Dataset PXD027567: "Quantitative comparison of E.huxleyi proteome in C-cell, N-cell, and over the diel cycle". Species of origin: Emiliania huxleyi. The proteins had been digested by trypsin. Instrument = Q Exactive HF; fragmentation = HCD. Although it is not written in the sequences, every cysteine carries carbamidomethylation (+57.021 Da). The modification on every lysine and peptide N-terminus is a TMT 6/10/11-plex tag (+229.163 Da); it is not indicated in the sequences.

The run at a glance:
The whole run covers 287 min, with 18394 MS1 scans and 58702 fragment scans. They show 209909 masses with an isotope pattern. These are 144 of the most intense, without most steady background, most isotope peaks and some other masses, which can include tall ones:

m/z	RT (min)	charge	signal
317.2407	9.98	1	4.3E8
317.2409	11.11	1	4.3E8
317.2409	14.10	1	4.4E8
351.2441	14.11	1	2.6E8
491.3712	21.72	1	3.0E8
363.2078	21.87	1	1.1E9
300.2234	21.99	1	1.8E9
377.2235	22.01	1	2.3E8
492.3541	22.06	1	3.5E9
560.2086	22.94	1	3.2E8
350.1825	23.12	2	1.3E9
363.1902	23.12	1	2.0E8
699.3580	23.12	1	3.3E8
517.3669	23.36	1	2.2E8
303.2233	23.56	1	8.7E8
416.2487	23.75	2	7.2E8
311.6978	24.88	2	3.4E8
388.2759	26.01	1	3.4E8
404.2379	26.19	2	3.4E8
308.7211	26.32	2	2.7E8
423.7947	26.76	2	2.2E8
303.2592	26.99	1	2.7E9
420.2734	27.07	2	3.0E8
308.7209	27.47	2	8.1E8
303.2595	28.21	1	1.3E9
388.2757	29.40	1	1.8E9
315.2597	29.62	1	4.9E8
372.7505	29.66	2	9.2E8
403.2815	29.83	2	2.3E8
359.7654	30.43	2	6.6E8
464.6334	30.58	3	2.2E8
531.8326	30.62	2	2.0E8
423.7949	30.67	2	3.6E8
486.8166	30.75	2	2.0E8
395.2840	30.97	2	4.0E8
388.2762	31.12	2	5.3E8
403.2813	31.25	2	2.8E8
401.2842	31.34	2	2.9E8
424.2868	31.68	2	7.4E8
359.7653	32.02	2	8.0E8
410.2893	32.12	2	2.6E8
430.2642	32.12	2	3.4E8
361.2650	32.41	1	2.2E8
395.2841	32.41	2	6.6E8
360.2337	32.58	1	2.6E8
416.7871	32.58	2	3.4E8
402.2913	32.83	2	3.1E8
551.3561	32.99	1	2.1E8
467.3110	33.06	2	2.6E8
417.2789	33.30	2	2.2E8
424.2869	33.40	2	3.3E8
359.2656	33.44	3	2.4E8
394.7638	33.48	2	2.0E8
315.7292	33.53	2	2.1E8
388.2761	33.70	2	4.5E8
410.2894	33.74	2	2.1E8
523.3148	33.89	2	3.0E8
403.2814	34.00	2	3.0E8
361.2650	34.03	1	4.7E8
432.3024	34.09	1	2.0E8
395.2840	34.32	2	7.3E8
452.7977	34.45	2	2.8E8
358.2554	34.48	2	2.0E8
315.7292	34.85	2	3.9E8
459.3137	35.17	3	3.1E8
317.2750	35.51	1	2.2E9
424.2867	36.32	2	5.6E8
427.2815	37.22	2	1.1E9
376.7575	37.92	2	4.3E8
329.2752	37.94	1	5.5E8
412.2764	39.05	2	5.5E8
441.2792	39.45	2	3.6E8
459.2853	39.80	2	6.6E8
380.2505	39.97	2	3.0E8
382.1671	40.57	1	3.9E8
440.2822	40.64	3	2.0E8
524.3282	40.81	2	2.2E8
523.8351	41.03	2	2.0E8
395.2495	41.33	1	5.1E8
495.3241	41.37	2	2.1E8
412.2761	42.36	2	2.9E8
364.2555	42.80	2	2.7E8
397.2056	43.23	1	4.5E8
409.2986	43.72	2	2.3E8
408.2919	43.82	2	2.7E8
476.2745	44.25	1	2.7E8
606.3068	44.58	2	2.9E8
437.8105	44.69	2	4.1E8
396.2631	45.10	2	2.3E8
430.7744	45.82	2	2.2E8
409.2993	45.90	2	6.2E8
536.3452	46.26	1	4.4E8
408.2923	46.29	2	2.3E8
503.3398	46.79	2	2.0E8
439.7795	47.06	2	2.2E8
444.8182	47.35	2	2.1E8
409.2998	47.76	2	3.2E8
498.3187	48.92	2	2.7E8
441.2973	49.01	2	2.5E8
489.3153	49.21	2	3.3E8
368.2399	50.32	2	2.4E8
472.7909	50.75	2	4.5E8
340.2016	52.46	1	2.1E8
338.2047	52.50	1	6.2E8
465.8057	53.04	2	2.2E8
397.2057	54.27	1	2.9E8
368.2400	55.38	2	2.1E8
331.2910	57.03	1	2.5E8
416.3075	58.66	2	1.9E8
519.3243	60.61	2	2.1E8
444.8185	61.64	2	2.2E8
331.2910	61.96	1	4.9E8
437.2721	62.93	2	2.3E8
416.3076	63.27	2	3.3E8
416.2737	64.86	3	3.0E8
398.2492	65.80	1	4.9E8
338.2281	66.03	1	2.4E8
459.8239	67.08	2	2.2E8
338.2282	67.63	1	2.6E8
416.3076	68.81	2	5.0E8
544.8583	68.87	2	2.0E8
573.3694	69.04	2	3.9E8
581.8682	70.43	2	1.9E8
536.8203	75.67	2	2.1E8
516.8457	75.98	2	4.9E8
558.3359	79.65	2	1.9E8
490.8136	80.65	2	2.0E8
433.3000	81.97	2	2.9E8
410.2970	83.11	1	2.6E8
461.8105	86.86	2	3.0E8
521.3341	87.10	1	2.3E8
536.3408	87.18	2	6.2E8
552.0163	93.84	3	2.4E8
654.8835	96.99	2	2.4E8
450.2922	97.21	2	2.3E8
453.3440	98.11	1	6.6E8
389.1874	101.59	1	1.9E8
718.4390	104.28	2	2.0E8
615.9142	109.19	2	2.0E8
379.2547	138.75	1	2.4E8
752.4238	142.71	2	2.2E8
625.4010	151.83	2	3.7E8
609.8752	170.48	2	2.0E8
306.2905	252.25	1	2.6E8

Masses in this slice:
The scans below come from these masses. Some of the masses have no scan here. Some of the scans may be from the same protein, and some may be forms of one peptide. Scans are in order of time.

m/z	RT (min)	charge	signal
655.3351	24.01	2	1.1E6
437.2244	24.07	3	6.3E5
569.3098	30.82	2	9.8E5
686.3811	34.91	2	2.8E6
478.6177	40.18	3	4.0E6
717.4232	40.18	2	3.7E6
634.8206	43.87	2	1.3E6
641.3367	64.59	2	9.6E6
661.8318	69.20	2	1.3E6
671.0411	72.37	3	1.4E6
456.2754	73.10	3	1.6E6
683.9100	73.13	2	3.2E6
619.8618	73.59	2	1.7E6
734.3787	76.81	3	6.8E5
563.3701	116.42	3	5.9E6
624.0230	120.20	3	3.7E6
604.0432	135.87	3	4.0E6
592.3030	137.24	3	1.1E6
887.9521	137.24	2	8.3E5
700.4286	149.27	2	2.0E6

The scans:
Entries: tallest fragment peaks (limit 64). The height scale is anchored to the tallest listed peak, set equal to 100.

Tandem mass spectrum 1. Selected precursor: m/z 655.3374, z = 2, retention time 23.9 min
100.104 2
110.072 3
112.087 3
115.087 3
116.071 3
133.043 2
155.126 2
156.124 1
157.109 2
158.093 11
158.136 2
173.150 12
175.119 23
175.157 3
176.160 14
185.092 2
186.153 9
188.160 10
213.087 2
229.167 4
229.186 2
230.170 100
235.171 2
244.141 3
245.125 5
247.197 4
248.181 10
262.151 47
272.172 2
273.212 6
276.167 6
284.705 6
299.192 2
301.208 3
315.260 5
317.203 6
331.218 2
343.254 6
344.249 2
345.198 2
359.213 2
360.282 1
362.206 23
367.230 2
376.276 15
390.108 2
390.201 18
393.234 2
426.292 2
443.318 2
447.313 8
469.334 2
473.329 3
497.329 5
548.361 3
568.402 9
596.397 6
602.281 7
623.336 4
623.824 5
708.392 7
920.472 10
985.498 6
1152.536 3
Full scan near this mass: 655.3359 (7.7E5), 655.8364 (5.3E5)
Peptide call: CPDCTAK 95%
Source protein: Uncharacterized protein (EHUX00137_LOCUS15615, A0A7S3WAH7)
Peak annotations: 133.043 Imm-C(cam) | 230.170 intact tag | 362.206 a1+ | 376.276 y1+ | 390.201 b1+ | 447.313 y2+ | 548.361 y3+ | 602.281 b3+ | 708.392 y4+ | 920.472 y6+

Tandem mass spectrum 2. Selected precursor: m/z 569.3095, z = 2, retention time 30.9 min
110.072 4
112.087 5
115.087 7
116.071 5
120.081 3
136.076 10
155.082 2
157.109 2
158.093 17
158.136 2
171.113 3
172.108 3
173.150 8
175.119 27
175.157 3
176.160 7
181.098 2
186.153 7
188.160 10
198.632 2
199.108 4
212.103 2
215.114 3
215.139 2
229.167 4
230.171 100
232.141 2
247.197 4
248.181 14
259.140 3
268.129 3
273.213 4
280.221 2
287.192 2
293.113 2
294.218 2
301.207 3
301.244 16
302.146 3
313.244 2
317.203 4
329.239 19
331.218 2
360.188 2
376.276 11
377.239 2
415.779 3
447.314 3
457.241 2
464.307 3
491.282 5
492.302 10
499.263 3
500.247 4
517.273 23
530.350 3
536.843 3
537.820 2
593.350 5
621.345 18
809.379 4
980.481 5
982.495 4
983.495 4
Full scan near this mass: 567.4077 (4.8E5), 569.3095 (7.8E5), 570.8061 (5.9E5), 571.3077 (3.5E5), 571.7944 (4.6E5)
Peptide call: VYEPTSGR 98%
Source protein: Aldose 1-epimerase (EMIHUDRAFT_454011, R1D5F4)
Peak annotations: 112.087 Imm-R-NH3 | 136.076 Imm-Y | 157.109 y1-H2O+ | 158.093 y1-NH3+ | 175.119 y1+ | 215.114 y2-NH3+ | 230.171 intact tag | 232.141 y2+ | 259.140 y5++ | 301.244 a1+ | 302.146 y3-NH3+ | 329.239 b1+ | 464.307 a2+ | 492.302 b2+ | 499.263 y5-H2O+ | 500.247 y5-NH3+ | 517.273 y5+ | 593.350 a3+ | 621.345 b3+ | 809.379 y7+

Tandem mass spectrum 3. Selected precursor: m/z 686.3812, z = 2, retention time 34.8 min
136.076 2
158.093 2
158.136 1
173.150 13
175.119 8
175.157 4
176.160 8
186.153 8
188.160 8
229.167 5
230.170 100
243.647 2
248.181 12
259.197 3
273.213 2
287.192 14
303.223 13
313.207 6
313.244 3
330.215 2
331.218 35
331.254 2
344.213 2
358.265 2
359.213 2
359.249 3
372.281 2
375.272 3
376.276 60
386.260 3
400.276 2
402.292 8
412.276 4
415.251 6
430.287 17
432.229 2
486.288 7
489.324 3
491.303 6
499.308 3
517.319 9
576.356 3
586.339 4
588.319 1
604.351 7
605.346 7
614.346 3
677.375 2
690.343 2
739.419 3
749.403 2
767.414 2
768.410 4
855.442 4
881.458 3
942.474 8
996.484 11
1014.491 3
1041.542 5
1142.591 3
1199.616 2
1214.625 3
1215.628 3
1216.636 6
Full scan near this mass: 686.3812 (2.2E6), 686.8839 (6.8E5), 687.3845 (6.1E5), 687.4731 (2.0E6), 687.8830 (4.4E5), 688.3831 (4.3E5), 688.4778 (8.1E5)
Peptide call: TVSSYNDK 99%
Source protein: Small ribosomal subunit protein uS14c (rps14, Q4G393)
Peak annotations: 136.076 Imm-Y | 230.170 intact tag | 303.223 a1+ | 331.218 b1+ | 358.265 y1-H2O+ | 359.249 y1-NH3+ | 376.276 y1+ | 402.292 a2+ | 412.276 b2-H2O+ | 430.287 b2+ | 489.324 a3+ | 491.303 y2+ | 499.308 b3-H2O+ | 517.319 b3+ | 576.356 a4+ | 586.339 b4-H2O+ | 588.319 y3-NH3+ | 604.351 b4+ | 605.346 y3+ | 677.375 prec-H2O++ | 739.419 a5+ | 749.403 b5-H2O+ | 767.414 b5+ | 768.410 y4+ | 855.442 y5+ | 881.458 b6+ | 942.474 y6+ | 996.484 b7+ | 1041.542 y7+

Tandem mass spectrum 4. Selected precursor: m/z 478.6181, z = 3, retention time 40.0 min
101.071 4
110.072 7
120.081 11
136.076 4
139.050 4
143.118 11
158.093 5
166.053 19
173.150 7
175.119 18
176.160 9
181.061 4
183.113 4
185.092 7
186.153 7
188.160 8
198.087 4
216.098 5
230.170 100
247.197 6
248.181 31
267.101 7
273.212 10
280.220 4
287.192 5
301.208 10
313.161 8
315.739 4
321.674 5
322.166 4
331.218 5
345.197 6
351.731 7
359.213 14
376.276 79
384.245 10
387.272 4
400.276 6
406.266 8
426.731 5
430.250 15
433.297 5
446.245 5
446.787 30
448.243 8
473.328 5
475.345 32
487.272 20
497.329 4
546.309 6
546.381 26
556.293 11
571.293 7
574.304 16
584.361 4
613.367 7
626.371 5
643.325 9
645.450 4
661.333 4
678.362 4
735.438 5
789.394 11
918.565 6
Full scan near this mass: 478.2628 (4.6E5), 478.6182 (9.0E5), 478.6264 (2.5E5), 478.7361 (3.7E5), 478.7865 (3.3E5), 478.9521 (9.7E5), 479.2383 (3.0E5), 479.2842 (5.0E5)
Peptide call: EAGSSQVAVK 99%
Source protein: Uncharacterized protein (EHUX00137_LOCUS15615, A0A7S3WAH7)
Peak annotations: 101.071 Imm-Q | 198.087 int. AGS-H2O | 216.098 int. AGS | 230.170 intact tag | 331.218 a1+ | 359.213 b1+ | 376.276 y1+ | 430.250 b2+ | 475.345 y2+ | 487.272 b3+ | 546.309 a4+ | 546.381 y3+ | 556.293 b4-H2O+ | 574.304 b4+ | 643.325 b5-H2O+ | 645.450 y4+ | 661.333 b5+ | 789.394 b6+

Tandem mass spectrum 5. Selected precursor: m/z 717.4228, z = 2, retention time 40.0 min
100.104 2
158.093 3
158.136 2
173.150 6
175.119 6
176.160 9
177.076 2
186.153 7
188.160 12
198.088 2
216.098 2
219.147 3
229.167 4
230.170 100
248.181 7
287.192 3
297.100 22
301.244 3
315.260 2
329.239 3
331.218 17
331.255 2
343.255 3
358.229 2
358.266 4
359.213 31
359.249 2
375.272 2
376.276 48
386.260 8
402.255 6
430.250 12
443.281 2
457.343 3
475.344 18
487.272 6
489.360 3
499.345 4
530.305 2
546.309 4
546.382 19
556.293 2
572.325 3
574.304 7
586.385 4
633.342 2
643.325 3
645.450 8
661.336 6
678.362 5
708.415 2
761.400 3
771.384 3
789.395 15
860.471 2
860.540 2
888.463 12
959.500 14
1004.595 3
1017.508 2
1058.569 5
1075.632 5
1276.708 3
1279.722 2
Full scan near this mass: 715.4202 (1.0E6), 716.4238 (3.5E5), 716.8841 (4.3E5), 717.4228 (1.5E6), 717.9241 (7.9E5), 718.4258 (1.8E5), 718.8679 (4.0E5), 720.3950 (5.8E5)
The same neutral mass as scan 4, in a different charge state and at about the same time. Recurring here: that scan's b3+, b4+, b5+, b6+, y1+, y2+, y3+ and y4+.
Peptide call: EAGSSQVAVK 99%
Source protein: Uncharacterized protein (EHUX00137_LOCUS15615, A0A7S3WAH7)
Peak annotations: 198.088 int. SQ-H2O | 216.098 int. SQ | 230.170 intact tag | 331.218 a1+ | 358.266 y1-H2O+ | 359.213 b1+ | 359.249 y1-NH3+ | 376.276 y1+ | 402.255 a2+ | 430.250 b2+ | 475.344 y2+ | 487.272 b3+ | 546.309 a4+ | 546.382 y3+ | 556.293 b4-H2O+ | 574.304 b4+ | 633.342 a5+ | 643.325 b5-H2O+ | 645.450 y4+ | 661.336 b5+ | 708.415 prec-H2O++ | 761.400 a6+ | 771.384 b6-H2O+ | 789.395 b6+ | 860.471 a7+ | 860.540 y6+ | 888.463 b7+ | 959.500 b8+ | 1004.595 y8+ | 1058.569 b9+ | 1075.632 y9+

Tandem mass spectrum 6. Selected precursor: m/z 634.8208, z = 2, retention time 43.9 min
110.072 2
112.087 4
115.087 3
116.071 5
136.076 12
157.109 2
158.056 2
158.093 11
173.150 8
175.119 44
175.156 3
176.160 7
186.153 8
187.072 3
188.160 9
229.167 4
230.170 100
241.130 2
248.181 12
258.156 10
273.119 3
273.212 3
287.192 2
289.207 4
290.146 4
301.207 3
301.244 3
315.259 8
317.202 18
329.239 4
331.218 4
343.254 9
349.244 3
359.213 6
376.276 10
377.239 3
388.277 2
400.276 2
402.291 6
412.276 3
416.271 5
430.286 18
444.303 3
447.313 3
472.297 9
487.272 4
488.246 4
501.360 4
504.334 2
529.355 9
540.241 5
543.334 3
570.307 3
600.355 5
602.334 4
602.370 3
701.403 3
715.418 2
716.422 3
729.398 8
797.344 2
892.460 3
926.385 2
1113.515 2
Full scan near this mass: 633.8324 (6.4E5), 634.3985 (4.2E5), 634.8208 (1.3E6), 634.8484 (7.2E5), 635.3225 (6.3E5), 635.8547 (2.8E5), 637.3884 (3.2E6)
Peptide call: LAEGEYSDR 75% or LEAGEYSDR 20%
Two adjacent residues could be the other way round.
Source protein: Cobyrinic acid a,c-diamide synthase (EMIHUDRAFT_114081, R1D0D3), if the peptide is right
Peak annotations, taking the likeliest candidate: 112.087 Imm-R-NH3 | 136.076 Imm-Y | 157.109 y1-H2O+ | 158.093 y1-NH3+ | 175.119 y1+ | 230.170 intact tag | 273.119 y2-NH3+ | 290.146 y2+ | 315.259 a1+ | 343.254 b1+ | 540.241 y4+ | 543.334 b3+ | 600.355 b4+ | 701.403 a5+ | 729.398 b5+ | 892.460 b6+ | 926.385 y8+

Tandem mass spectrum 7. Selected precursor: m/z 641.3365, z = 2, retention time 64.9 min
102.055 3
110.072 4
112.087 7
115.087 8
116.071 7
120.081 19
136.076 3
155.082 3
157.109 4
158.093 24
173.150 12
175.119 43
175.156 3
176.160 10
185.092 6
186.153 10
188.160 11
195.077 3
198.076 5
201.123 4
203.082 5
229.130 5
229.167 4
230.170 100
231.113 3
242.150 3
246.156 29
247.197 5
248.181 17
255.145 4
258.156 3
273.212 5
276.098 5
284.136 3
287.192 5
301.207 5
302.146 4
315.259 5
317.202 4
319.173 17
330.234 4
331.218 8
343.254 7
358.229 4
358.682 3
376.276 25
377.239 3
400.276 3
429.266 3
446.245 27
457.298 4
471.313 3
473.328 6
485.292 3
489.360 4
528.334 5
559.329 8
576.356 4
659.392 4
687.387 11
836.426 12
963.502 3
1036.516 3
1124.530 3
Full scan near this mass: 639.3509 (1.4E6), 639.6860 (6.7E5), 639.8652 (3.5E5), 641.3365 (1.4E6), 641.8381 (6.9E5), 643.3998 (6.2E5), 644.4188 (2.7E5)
Peptide call: TDLQFEGSR 99%
Source protein: Uncharacterized protein (EHUX00137_LOCUS15615, A0A7S3WAH7)
Peak annotations: 102.055 Imm-E | 112.087 Imm-R-NH3 | 120.081 Imm-F | 157.109 y1-H2O+ | 158.093 y1-NH3+ | 175.119 y1+ | 230.170 intact tag | 302.146 y3-NH3+ | 319.173 y3+ | 331.218 b1+ | 446.245 b2+ | 559.329 b3+ | 659.392 a4+ | 687.387 b4+ | 836.426 y7+ | 963.502 b6+

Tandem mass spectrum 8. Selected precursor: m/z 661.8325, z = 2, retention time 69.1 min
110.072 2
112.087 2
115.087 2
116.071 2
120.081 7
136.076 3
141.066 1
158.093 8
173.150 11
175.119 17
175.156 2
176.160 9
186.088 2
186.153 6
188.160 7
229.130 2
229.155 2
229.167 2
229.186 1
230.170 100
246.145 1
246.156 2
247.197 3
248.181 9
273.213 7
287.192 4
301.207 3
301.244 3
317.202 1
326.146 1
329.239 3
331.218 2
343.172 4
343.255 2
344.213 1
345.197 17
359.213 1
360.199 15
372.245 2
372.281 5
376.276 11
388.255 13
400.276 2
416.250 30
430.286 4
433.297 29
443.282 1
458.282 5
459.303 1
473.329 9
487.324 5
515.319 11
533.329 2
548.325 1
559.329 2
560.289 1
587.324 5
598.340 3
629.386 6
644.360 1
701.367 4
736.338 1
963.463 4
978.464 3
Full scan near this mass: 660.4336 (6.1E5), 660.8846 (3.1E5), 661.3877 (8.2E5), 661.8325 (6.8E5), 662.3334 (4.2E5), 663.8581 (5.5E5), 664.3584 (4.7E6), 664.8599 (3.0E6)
Peptide call: DIENFDNAR 99%
Source protein: Carrier domain-containing protein (EHUX00137_LOCUS30753, A0A7S3WRP3)
Peak annotations: 112.087 Imm-R-NH3 | 120.081 Imm-F | 158.093 y1-NH3+ | 175.119 y1+ | 229.130 y2-NH3+ | 230.170 intact tag | 246.156 y2+ | 317.202 a1+ | 343.172 y3-NH3+ | 345.197 b1+ | 360.199 y3+ | 430.286 a2+ | 458.282 b2+ | 559.329 a3+ | 587.324 b3+ | 701.367 b4+ | 736.338 y6+ | 963.463 b6+ | 978.464 y8+

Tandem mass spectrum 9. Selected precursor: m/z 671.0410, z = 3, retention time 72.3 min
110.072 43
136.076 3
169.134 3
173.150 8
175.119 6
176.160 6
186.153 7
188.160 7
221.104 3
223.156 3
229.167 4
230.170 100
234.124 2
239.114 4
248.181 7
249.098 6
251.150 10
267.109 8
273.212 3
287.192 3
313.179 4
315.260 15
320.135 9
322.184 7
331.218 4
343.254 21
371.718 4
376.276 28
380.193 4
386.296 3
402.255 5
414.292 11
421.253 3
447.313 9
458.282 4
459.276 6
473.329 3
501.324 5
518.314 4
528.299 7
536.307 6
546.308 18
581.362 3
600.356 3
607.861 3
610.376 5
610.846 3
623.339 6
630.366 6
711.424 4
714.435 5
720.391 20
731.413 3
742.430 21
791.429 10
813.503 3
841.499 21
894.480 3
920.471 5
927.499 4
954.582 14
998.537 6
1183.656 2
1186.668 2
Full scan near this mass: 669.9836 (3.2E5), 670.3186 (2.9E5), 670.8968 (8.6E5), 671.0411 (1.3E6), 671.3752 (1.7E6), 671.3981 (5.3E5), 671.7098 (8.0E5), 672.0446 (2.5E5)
Peptide call: TAGSPVVLHEAPSCK 99%
Source protein: Uncharacterized protein (EHUX00137_LOCUS15615, A0A7S3WAH7)
Peak annotations: 110.072 Imm-H | 230.170 intact tag | 331.218 b1+ | 376.276 y1+ | 380.193 int. LHE | 402.255 b2+ | 459.276 b3+ | 518.314 a4+ | 528.299 b4-H2O+ | 536.307 y2+ | 546.308 b4+ | 610.846 b10++ | 623.339 y3+ | 714.435 a6+ | 720.391 y4+ | 742.430 b6+ | 791.429 y5+ | 813.503 a7+ | 841.499 b7+ | 920.471 y6+ | 954.582 b8+
Apparently also in the isolation window: LASETYAK (2+), giving 414.292 b2+ | 447.313 y2+ | 501.324 b3+ | 610.376 y3+ | 630.366 b4+ | 711.424 y4+ | 731.413 b5+ | 894.480 b6+ | 927.499 y6+ | 998.537 y7+

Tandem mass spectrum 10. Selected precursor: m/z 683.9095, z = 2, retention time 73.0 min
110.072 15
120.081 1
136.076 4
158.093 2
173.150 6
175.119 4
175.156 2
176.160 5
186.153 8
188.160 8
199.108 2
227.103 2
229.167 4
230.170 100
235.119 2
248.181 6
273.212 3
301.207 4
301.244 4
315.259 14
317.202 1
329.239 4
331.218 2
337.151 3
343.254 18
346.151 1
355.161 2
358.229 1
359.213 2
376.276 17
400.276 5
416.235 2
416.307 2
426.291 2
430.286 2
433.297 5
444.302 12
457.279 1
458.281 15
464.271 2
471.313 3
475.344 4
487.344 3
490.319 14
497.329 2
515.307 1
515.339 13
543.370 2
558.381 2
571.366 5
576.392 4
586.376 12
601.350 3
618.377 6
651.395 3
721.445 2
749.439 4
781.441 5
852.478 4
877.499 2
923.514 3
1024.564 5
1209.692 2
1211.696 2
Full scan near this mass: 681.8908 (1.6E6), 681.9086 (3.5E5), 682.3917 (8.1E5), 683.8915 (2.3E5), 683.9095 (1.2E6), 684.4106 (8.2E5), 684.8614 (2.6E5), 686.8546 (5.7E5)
Peptide call: LTAAYQGGK 99%
Source protein: TsaA-like domain-containing protein (EMIHUDRAFT_452401, R1DL83)
Peak annotations: 136.076 Imm-Y | 230.170 intact tag | 315.259 a1+ | 343.254 b1+ | 376.276 y1+ | 416.307 a2+ | 426.291 b2-H2O+ | 433.297 y2+ | 444.302 b2+ | 487.344 a3+ | 490.319 y3+ | 497.329 b3-H2O+ | 515.339 b3+ | 558.381 a4+ | 586.376 b4+ | 601.350 y4-NH3+ | 618.377 y4+ | 721.445 a5+ | 749.439 b5+ | 781.441 y5+ | 852.478 y6+ | 877.499 b6+ | 923.514 y7+ | 1024.564 y8+

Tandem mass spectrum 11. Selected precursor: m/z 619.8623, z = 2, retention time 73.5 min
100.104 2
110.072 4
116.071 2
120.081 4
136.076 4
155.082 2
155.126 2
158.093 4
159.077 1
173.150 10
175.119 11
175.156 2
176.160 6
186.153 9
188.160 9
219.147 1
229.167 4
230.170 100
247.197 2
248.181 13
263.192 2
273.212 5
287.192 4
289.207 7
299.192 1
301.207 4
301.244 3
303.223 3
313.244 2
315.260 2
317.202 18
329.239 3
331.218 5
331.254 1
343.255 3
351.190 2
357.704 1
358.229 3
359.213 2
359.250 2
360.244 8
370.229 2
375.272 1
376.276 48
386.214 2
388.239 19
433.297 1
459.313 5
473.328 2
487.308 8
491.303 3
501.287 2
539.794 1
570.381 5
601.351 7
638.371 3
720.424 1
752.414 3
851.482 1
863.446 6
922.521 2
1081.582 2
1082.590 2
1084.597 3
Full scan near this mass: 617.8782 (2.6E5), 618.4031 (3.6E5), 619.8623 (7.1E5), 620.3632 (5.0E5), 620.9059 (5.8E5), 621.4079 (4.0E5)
Peptide call: SAVNFDK 99%
Source protein: Carrier domain-containing protein (EHUX00137_LOCUS30753, A0A7S3WRP3)
Peak annotations: 120.081 Imm-F | 230.170 intact tag | 289.207 a1+ | 317.202 b1+ | 359.250 y1-NH3+ | 360.244 a2+ | 370.229 b2-H2O+ | 376.276 y1+ | 388.239 b2+ | 459.313 a3+ | 487.308 b3+ | 491.303 y2+ | 601.351 b4+ | 638.371 y3+ | 752.414 y4+ | 851.482 y5+ | 863.446 b6+ | 922.521 y6+

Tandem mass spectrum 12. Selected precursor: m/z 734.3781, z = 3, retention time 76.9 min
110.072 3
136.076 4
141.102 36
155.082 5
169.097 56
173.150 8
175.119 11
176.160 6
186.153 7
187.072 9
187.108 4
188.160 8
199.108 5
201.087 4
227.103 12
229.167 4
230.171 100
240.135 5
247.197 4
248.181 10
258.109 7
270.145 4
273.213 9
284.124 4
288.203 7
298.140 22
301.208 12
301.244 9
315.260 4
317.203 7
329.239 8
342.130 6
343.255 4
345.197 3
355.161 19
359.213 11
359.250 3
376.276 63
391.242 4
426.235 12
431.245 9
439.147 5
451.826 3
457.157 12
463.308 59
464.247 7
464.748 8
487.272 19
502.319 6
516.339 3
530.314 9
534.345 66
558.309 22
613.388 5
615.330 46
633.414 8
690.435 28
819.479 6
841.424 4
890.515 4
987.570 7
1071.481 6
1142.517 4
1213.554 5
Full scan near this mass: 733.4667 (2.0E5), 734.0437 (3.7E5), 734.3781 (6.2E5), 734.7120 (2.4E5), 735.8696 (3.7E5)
Peptide call: EQAGPEDDAAPAEGVASK with an M+1 precursor 99%
Source protein: Carrier domain-containing protein (EHUX00137_LOCUS30753, A0A7S3WRP3)
Peak annotations: 141.102 int. AP-CO | 155.082 int. GP | 169.097 int. AP | 187.072 int. DA | 199.108 int. PE-CO | 201.087 int. AE | 227.103 int. PE | 230.171 intact tag | 240.135 int. AAP | 258.109 int. DAA | 284.124 int. GPE | 298.140 int. PAE | 342.130 int. PED | 355.161 int. AGPE | 359.213 b1+ | 359.250 y1-NH3+ | 376.276 y1+ | 457.157 int. PEDD | 463.308 y2+ | 487.272 b2+ | 516.339 y3-H2O+ | 530.314 a3+ | 534.345 y3+ | 558.309 b3+ | 615.330 b4+ | 633.414 y4+ | 690.435 y5+ | 819.479 y6+ | 841.424 b6+ | 890.515 y7+ | 987.570 y8+ | 1071.481 b8+ | 1142.517 b9+ | 1213.554 b10+

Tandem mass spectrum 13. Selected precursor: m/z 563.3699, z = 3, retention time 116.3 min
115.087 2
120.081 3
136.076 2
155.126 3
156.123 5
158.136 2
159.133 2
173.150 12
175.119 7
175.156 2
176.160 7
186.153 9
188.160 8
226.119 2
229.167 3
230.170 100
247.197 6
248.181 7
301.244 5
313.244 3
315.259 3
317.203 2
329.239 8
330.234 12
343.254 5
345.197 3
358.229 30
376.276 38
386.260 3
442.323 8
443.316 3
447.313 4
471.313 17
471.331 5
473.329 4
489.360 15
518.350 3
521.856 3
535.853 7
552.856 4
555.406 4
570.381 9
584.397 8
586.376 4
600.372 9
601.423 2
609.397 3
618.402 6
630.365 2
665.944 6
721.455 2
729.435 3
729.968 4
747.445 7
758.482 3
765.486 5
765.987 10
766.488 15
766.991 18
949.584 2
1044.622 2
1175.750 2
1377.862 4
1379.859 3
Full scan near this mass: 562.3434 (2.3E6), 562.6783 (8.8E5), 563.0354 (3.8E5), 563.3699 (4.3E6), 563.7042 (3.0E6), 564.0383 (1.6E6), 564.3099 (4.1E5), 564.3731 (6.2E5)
Peptide call: QLLKEELK 99%
Source protein: Small ribosomal subunit protein uS14c (rps14, Q4G393)
Peak annotations: 230.170 intact tag | 330.234 a1+ | 358.229 b1+ | 376.276 y1+ | 443.316 a2+ | 471.313 b2+ | 471.331 b4++ | 489.360 y2+ | 535.853 b5++ | 552.856 y5++ | 584.397 b3+ | 600.372 b6++ | 609.397 y6++ | 618.402 y3+ | 665.944 y7++ | 729.435 y4-H2O+ | 747.445 y4+

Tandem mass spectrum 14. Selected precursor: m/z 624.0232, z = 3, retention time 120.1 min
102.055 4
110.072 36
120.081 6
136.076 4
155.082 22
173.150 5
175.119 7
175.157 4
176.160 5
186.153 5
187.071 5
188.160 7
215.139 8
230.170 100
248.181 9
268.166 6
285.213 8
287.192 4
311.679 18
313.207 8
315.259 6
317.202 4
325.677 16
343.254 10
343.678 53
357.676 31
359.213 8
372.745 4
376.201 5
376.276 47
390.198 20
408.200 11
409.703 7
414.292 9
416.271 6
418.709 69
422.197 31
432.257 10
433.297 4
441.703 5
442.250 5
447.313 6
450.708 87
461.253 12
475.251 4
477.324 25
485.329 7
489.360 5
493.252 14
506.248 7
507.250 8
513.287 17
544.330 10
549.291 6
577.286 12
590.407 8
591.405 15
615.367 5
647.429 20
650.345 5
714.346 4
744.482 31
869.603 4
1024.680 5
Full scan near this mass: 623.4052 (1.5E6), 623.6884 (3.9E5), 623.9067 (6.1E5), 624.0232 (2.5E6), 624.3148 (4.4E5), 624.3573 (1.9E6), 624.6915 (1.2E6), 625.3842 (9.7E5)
Peptide call: EM[Oxidation]AHEGLIPGLTK 99%
Source protein: Small ribosomal subunit protein uS14c (rps14, Q4G393)
Peak annotations: 102.055 Imm-E | 110.072 Imm-H | 230.170 intact tag | 268.166 int. IPG | 287.192 y3-NH3++ | 357.676 b4++ | 359.213 b1+ | 372.745 y5++ | 376.276 y1+ | 422.197 b5++ | 441.703 b6-H2O++ | 442.250 b2-CH4SO+ | 450.708 b6++ | 477.324 y2+ | 506.248 b2+ | 507.250 b7++ | 513.287 b3-CH4SO+ | 549.291 a3+ | 577.286 b3+ | 590.407 y3+ | 647.429 y4+ | 650.345 b4-CH4SO+ | 714.346 b4+ | 744.482 y5+

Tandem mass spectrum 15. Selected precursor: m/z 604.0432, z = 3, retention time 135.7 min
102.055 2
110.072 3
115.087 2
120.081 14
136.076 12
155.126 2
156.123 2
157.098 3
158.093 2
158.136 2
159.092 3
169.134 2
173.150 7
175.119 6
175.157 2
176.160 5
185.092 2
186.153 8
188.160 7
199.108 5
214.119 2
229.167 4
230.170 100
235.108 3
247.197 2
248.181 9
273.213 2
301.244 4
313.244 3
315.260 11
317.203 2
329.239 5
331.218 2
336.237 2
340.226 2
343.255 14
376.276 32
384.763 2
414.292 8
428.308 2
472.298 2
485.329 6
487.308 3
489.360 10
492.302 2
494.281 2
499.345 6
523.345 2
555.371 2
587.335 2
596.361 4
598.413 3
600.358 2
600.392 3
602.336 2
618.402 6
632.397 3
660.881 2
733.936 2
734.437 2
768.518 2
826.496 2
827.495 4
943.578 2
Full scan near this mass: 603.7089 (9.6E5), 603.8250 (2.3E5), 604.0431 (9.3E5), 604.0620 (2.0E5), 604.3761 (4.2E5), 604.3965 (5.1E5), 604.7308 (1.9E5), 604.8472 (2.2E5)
Peptide call: IAAFSKDEIK with an M+1 precursor 99%
Source protein: Uncharacterized protein (EHUX00137_LOCUS15615, A0A7S3WAH7)
Peak annotations: 102.055 Imm-E | 120.081 Imm-F | 230.170 intact tag | 315.260 a1+ | 343.255 b1+ | 376.276 y1+ | 414.292 b2+ | 485.329 b3+ | 489.360 y2+ | 596.361 b7++ | 600.392 y3-H2O+ | 602.336 int. KDE | 618.402 y3+ | 632.397 b4+ | 660.881 b8++ | 733.936 y9++ | 734.437 y9++ M+1

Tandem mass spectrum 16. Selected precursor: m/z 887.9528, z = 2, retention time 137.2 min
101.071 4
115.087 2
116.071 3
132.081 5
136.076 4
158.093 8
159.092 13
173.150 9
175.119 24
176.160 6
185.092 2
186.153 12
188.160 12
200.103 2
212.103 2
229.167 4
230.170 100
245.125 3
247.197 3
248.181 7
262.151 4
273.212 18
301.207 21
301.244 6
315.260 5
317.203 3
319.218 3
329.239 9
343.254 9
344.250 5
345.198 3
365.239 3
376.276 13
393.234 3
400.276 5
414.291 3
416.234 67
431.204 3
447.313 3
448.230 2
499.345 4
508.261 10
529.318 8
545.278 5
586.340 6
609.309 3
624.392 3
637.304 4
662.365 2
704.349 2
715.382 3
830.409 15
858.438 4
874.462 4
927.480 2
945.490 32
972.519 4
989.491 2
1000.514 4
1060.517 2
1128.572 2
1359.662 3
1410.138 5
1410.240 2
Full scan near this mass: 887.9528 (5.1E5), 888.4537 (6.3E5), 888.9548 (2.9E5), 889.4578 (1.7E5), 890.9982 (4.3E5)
Peptide call: ADLGEDGLAGAQWSR 99%
Source protein: Uncharacterized protein (EMIHUDRAFT_423347, R1FB41)
Peak annotations: 101.071 Imm-Q | 158.093 y1-NH3+ | 159.092 Imm-W | 175.119 y1+ | 200.103 int. AQ | 230.170 intact tag | 245.125 y2-NH3+ | 262.151 y2+ | 273.212 a1+ | 301.207 b1+ | 416.234 b2+ | 431.204 y3-NH3+ | 448.230 y3+ | 529.318 b3+ | 586.340 b4+ | 704.349 y6+ | 715.382 b5+ | 830.409 b6+ | 927.480 y9-H2O+ | 945.490 y9+ | 972.519 a8+ | 1000.514 b8+ | 1060.517 y10+ | 1128.572 b10+ | 1359.662 y13+

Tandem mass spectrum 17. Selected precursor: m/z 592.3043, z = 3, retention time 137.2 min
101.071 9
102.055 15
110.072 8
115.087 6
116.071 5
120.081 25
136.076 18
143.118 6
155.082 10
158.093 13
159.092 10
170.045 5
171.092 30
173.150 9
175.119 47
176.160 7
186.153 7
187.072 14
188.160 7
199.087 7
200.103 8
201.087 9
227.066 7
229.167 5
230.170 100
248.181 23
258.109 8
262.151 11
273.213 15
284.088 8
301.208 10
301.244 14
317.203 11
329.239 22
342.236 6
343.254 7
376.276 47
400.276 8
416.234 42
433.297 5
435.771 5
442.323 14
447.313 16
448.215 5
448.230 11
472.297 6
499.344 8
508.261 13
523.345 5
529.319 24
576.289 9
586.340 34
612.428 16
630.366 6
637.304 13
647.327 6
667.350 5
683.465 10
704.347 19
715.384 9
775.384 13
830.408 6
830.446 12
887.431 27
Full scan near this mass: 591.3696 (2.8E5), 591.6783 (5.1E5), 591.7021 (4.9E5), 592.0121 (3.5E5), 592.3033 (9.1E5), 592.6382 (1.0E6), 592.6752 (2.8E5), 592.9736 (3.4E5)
The same neutral mass as scan 16, at another charge and at about the same time. The peaks in common include that scan's b3+, b4+, b5+, b6+, y1+, y2+, y3+ and y6+.
Peptide call: ADLGEDGLAGAQWSR 99%
Source protein: Uncharacterized protein (EMIHUDRAFT_423347, R1FB41)
Peak annotations: 101.071 Imm-Q | 102.055 Imm-E | 158.093 y1-NH3+ | 159.092 Imm-W | 175.119 y1+ | 200.103 int. AGA | 230.170 intact tag | 262.151 y2+ | 273.213 a1+ | 301.208 b1+ | 416.234 b2+ | 448.230 y3+ | 529.319 b3+ | 576.289 y4+ | 586.340 b4+ | 647.327 y5+ | 704.347 y6+ | 715.384 b5+ | 775.384 y7+ | 830.408 b6+ | 887.431 b7+

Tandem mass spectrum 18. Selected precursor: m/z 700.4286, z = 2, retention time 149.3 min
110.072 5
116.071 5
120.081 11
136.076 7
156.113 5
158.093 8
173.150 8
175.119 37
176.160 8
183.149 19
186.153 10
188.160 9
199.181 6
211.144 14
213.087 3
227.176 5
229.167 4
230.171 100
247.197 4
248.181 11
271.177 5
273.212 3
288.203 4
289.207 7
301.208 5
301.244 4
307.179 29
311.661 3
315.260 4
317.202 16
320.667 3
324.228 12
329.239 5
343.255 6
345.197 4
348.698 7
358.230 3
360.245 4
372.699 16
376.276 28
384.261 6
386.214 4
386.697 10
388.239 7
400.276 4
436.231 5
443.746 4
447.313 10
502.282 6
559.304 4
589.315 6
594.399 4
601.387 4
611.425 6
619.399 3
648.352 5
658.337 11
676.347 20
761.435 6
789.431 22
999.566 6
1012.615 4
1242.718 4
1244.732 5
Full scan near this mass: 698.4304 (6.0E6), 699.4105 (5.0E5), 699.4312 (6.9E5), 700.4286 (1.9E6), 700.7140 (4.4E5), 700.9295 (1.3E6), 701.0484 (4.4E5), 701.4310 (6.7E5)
Peptide call: SANSSLPILLR 99%
Source protein: TsaA-like domain-containing protein (EMIHUDRAFT_452401, R1DL83)
Peak annotations: 158.093 y1-NH3+ | 175.119 y1+ | 230.171 intact tag | 271.177 y2-NH3+ | 288.203 y2+ | 289.207 a1+ | 317.202 b1+ | 324.228 int. LPI | 360.245 a2+ | 384.261 y3-NH3+ | 388.239 b2+ | 502.282 b3+ | 589.315 b4+ | 594.399 y5-NH3+ | 611.425 y5+ | 648.352 a5+ | 658.337 b5-H2O+ | 676.347 b5+ | 761.435 a6+ | 789.431 b6+ | 999.566 b8+ | 1012.615 y9+

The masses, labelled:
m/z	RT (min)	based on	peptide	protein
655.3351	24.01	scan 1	CPDCTAK	Uncharacterized protein (A0A7S3WAH7)
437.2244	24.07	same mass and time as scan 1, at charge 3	CPDCTAK	Uncharacterized protein (A0A7S3WAH7)
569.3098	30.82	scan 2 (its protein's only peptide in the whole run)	VYEPTSGR	Aldose 1-epimerase (R1D5F4) (rests on one peptide)
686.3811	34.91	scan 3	TVSSYNDK	rps14
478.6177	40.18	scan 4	EAGSSQVAVK	Uncharacterized protein (A0A7S3WAH7)
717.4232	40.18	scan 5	EAGSSQVAVK	Uncharacterized protein (A0A7S3WAH7)
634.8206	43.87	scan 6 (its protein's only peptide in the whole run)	LAEGEYSDR (uncertain)	Cobyrinic acid a,c-diamide synthase (R1D0D3), if the peptide is right (rests on one peptide)
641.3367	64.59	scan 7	TDLQFEGSR	Uncharacterized protein (A0A7S3WAH7)
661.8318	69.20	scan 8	DIENFDNAR	Carrier domain-containing protein (A0A7S3WRP3)
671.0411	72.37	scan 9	TAGSPVVLHEAPSCK	Uncharacterized protein (A0A7S3WAH7)
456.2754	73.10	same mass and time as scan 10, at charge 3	LTAAYQGGK	TsaA-like domain-containing protein (R1DL83)
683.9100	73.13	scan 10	LTAAYQGGK	TsaA-like domain-containing protein (R1DL83)
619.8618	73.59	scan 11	SAVNFDK	Carrier domain-containing protein (A0A7S3WRP3)
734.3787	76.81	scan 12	EQAGPEDDAAPAEGVASK with an M+1 precursor	Carrier domain-containing protein (A0A7S3WRP3)
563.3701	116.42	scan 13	QLLKEELK	rps14
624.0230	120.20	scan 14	EM[Oxidation]AHEGLIPGLTK	rps14
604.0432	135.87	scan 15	IAAFSKDEIK with an M+1 precursor	Uncharacterized protein (A0A7S3WAH7)
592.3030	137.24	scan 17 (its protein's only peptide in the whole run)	ADLGEDGLAGAQWSR	Uncharacterized protein (R1FB41) (rests on one peptide)
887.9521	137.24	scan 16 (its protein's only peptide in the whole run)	ADLGEDGLAGAQWSR	Uncharacterized protein (R1FB41) (rests on one peptide)
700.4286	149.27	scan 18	SANSSLPILLR	TsaA-like domain-containing protein (R1DL83)

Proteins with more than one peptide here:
- Scans 1, 4, 5, 7, 9 and 15: 5 peptides of Uncharacterized protein (EHUX00137_LOCUS15615, A0A7S3WAH7). These scans cover residues 123-141, 170-184 and 291-307 of its 324 residues.
- Scans 3, 13 and 14: 3 peptides of Small ribosomal subunit protein uS14c (rps14, Q4G393). These scans cover residues 25-40 and 85-97 of its 100 residues.
- Scans 8, 11 and 12: 3 peptides of Carrier domain-containing protein (EHUX00137_LOCUS30753, A0A7S3WRP3). These scans cover residues 44-68 and 132-140 of its 296 residues.
- Scans 10 and 18: 2 peptides of TsaA-like domain-containing protein (EMIHUDRAFT_452401, R1DL83). These scans cover residues 245-255 and 264-272 of its 296 residues.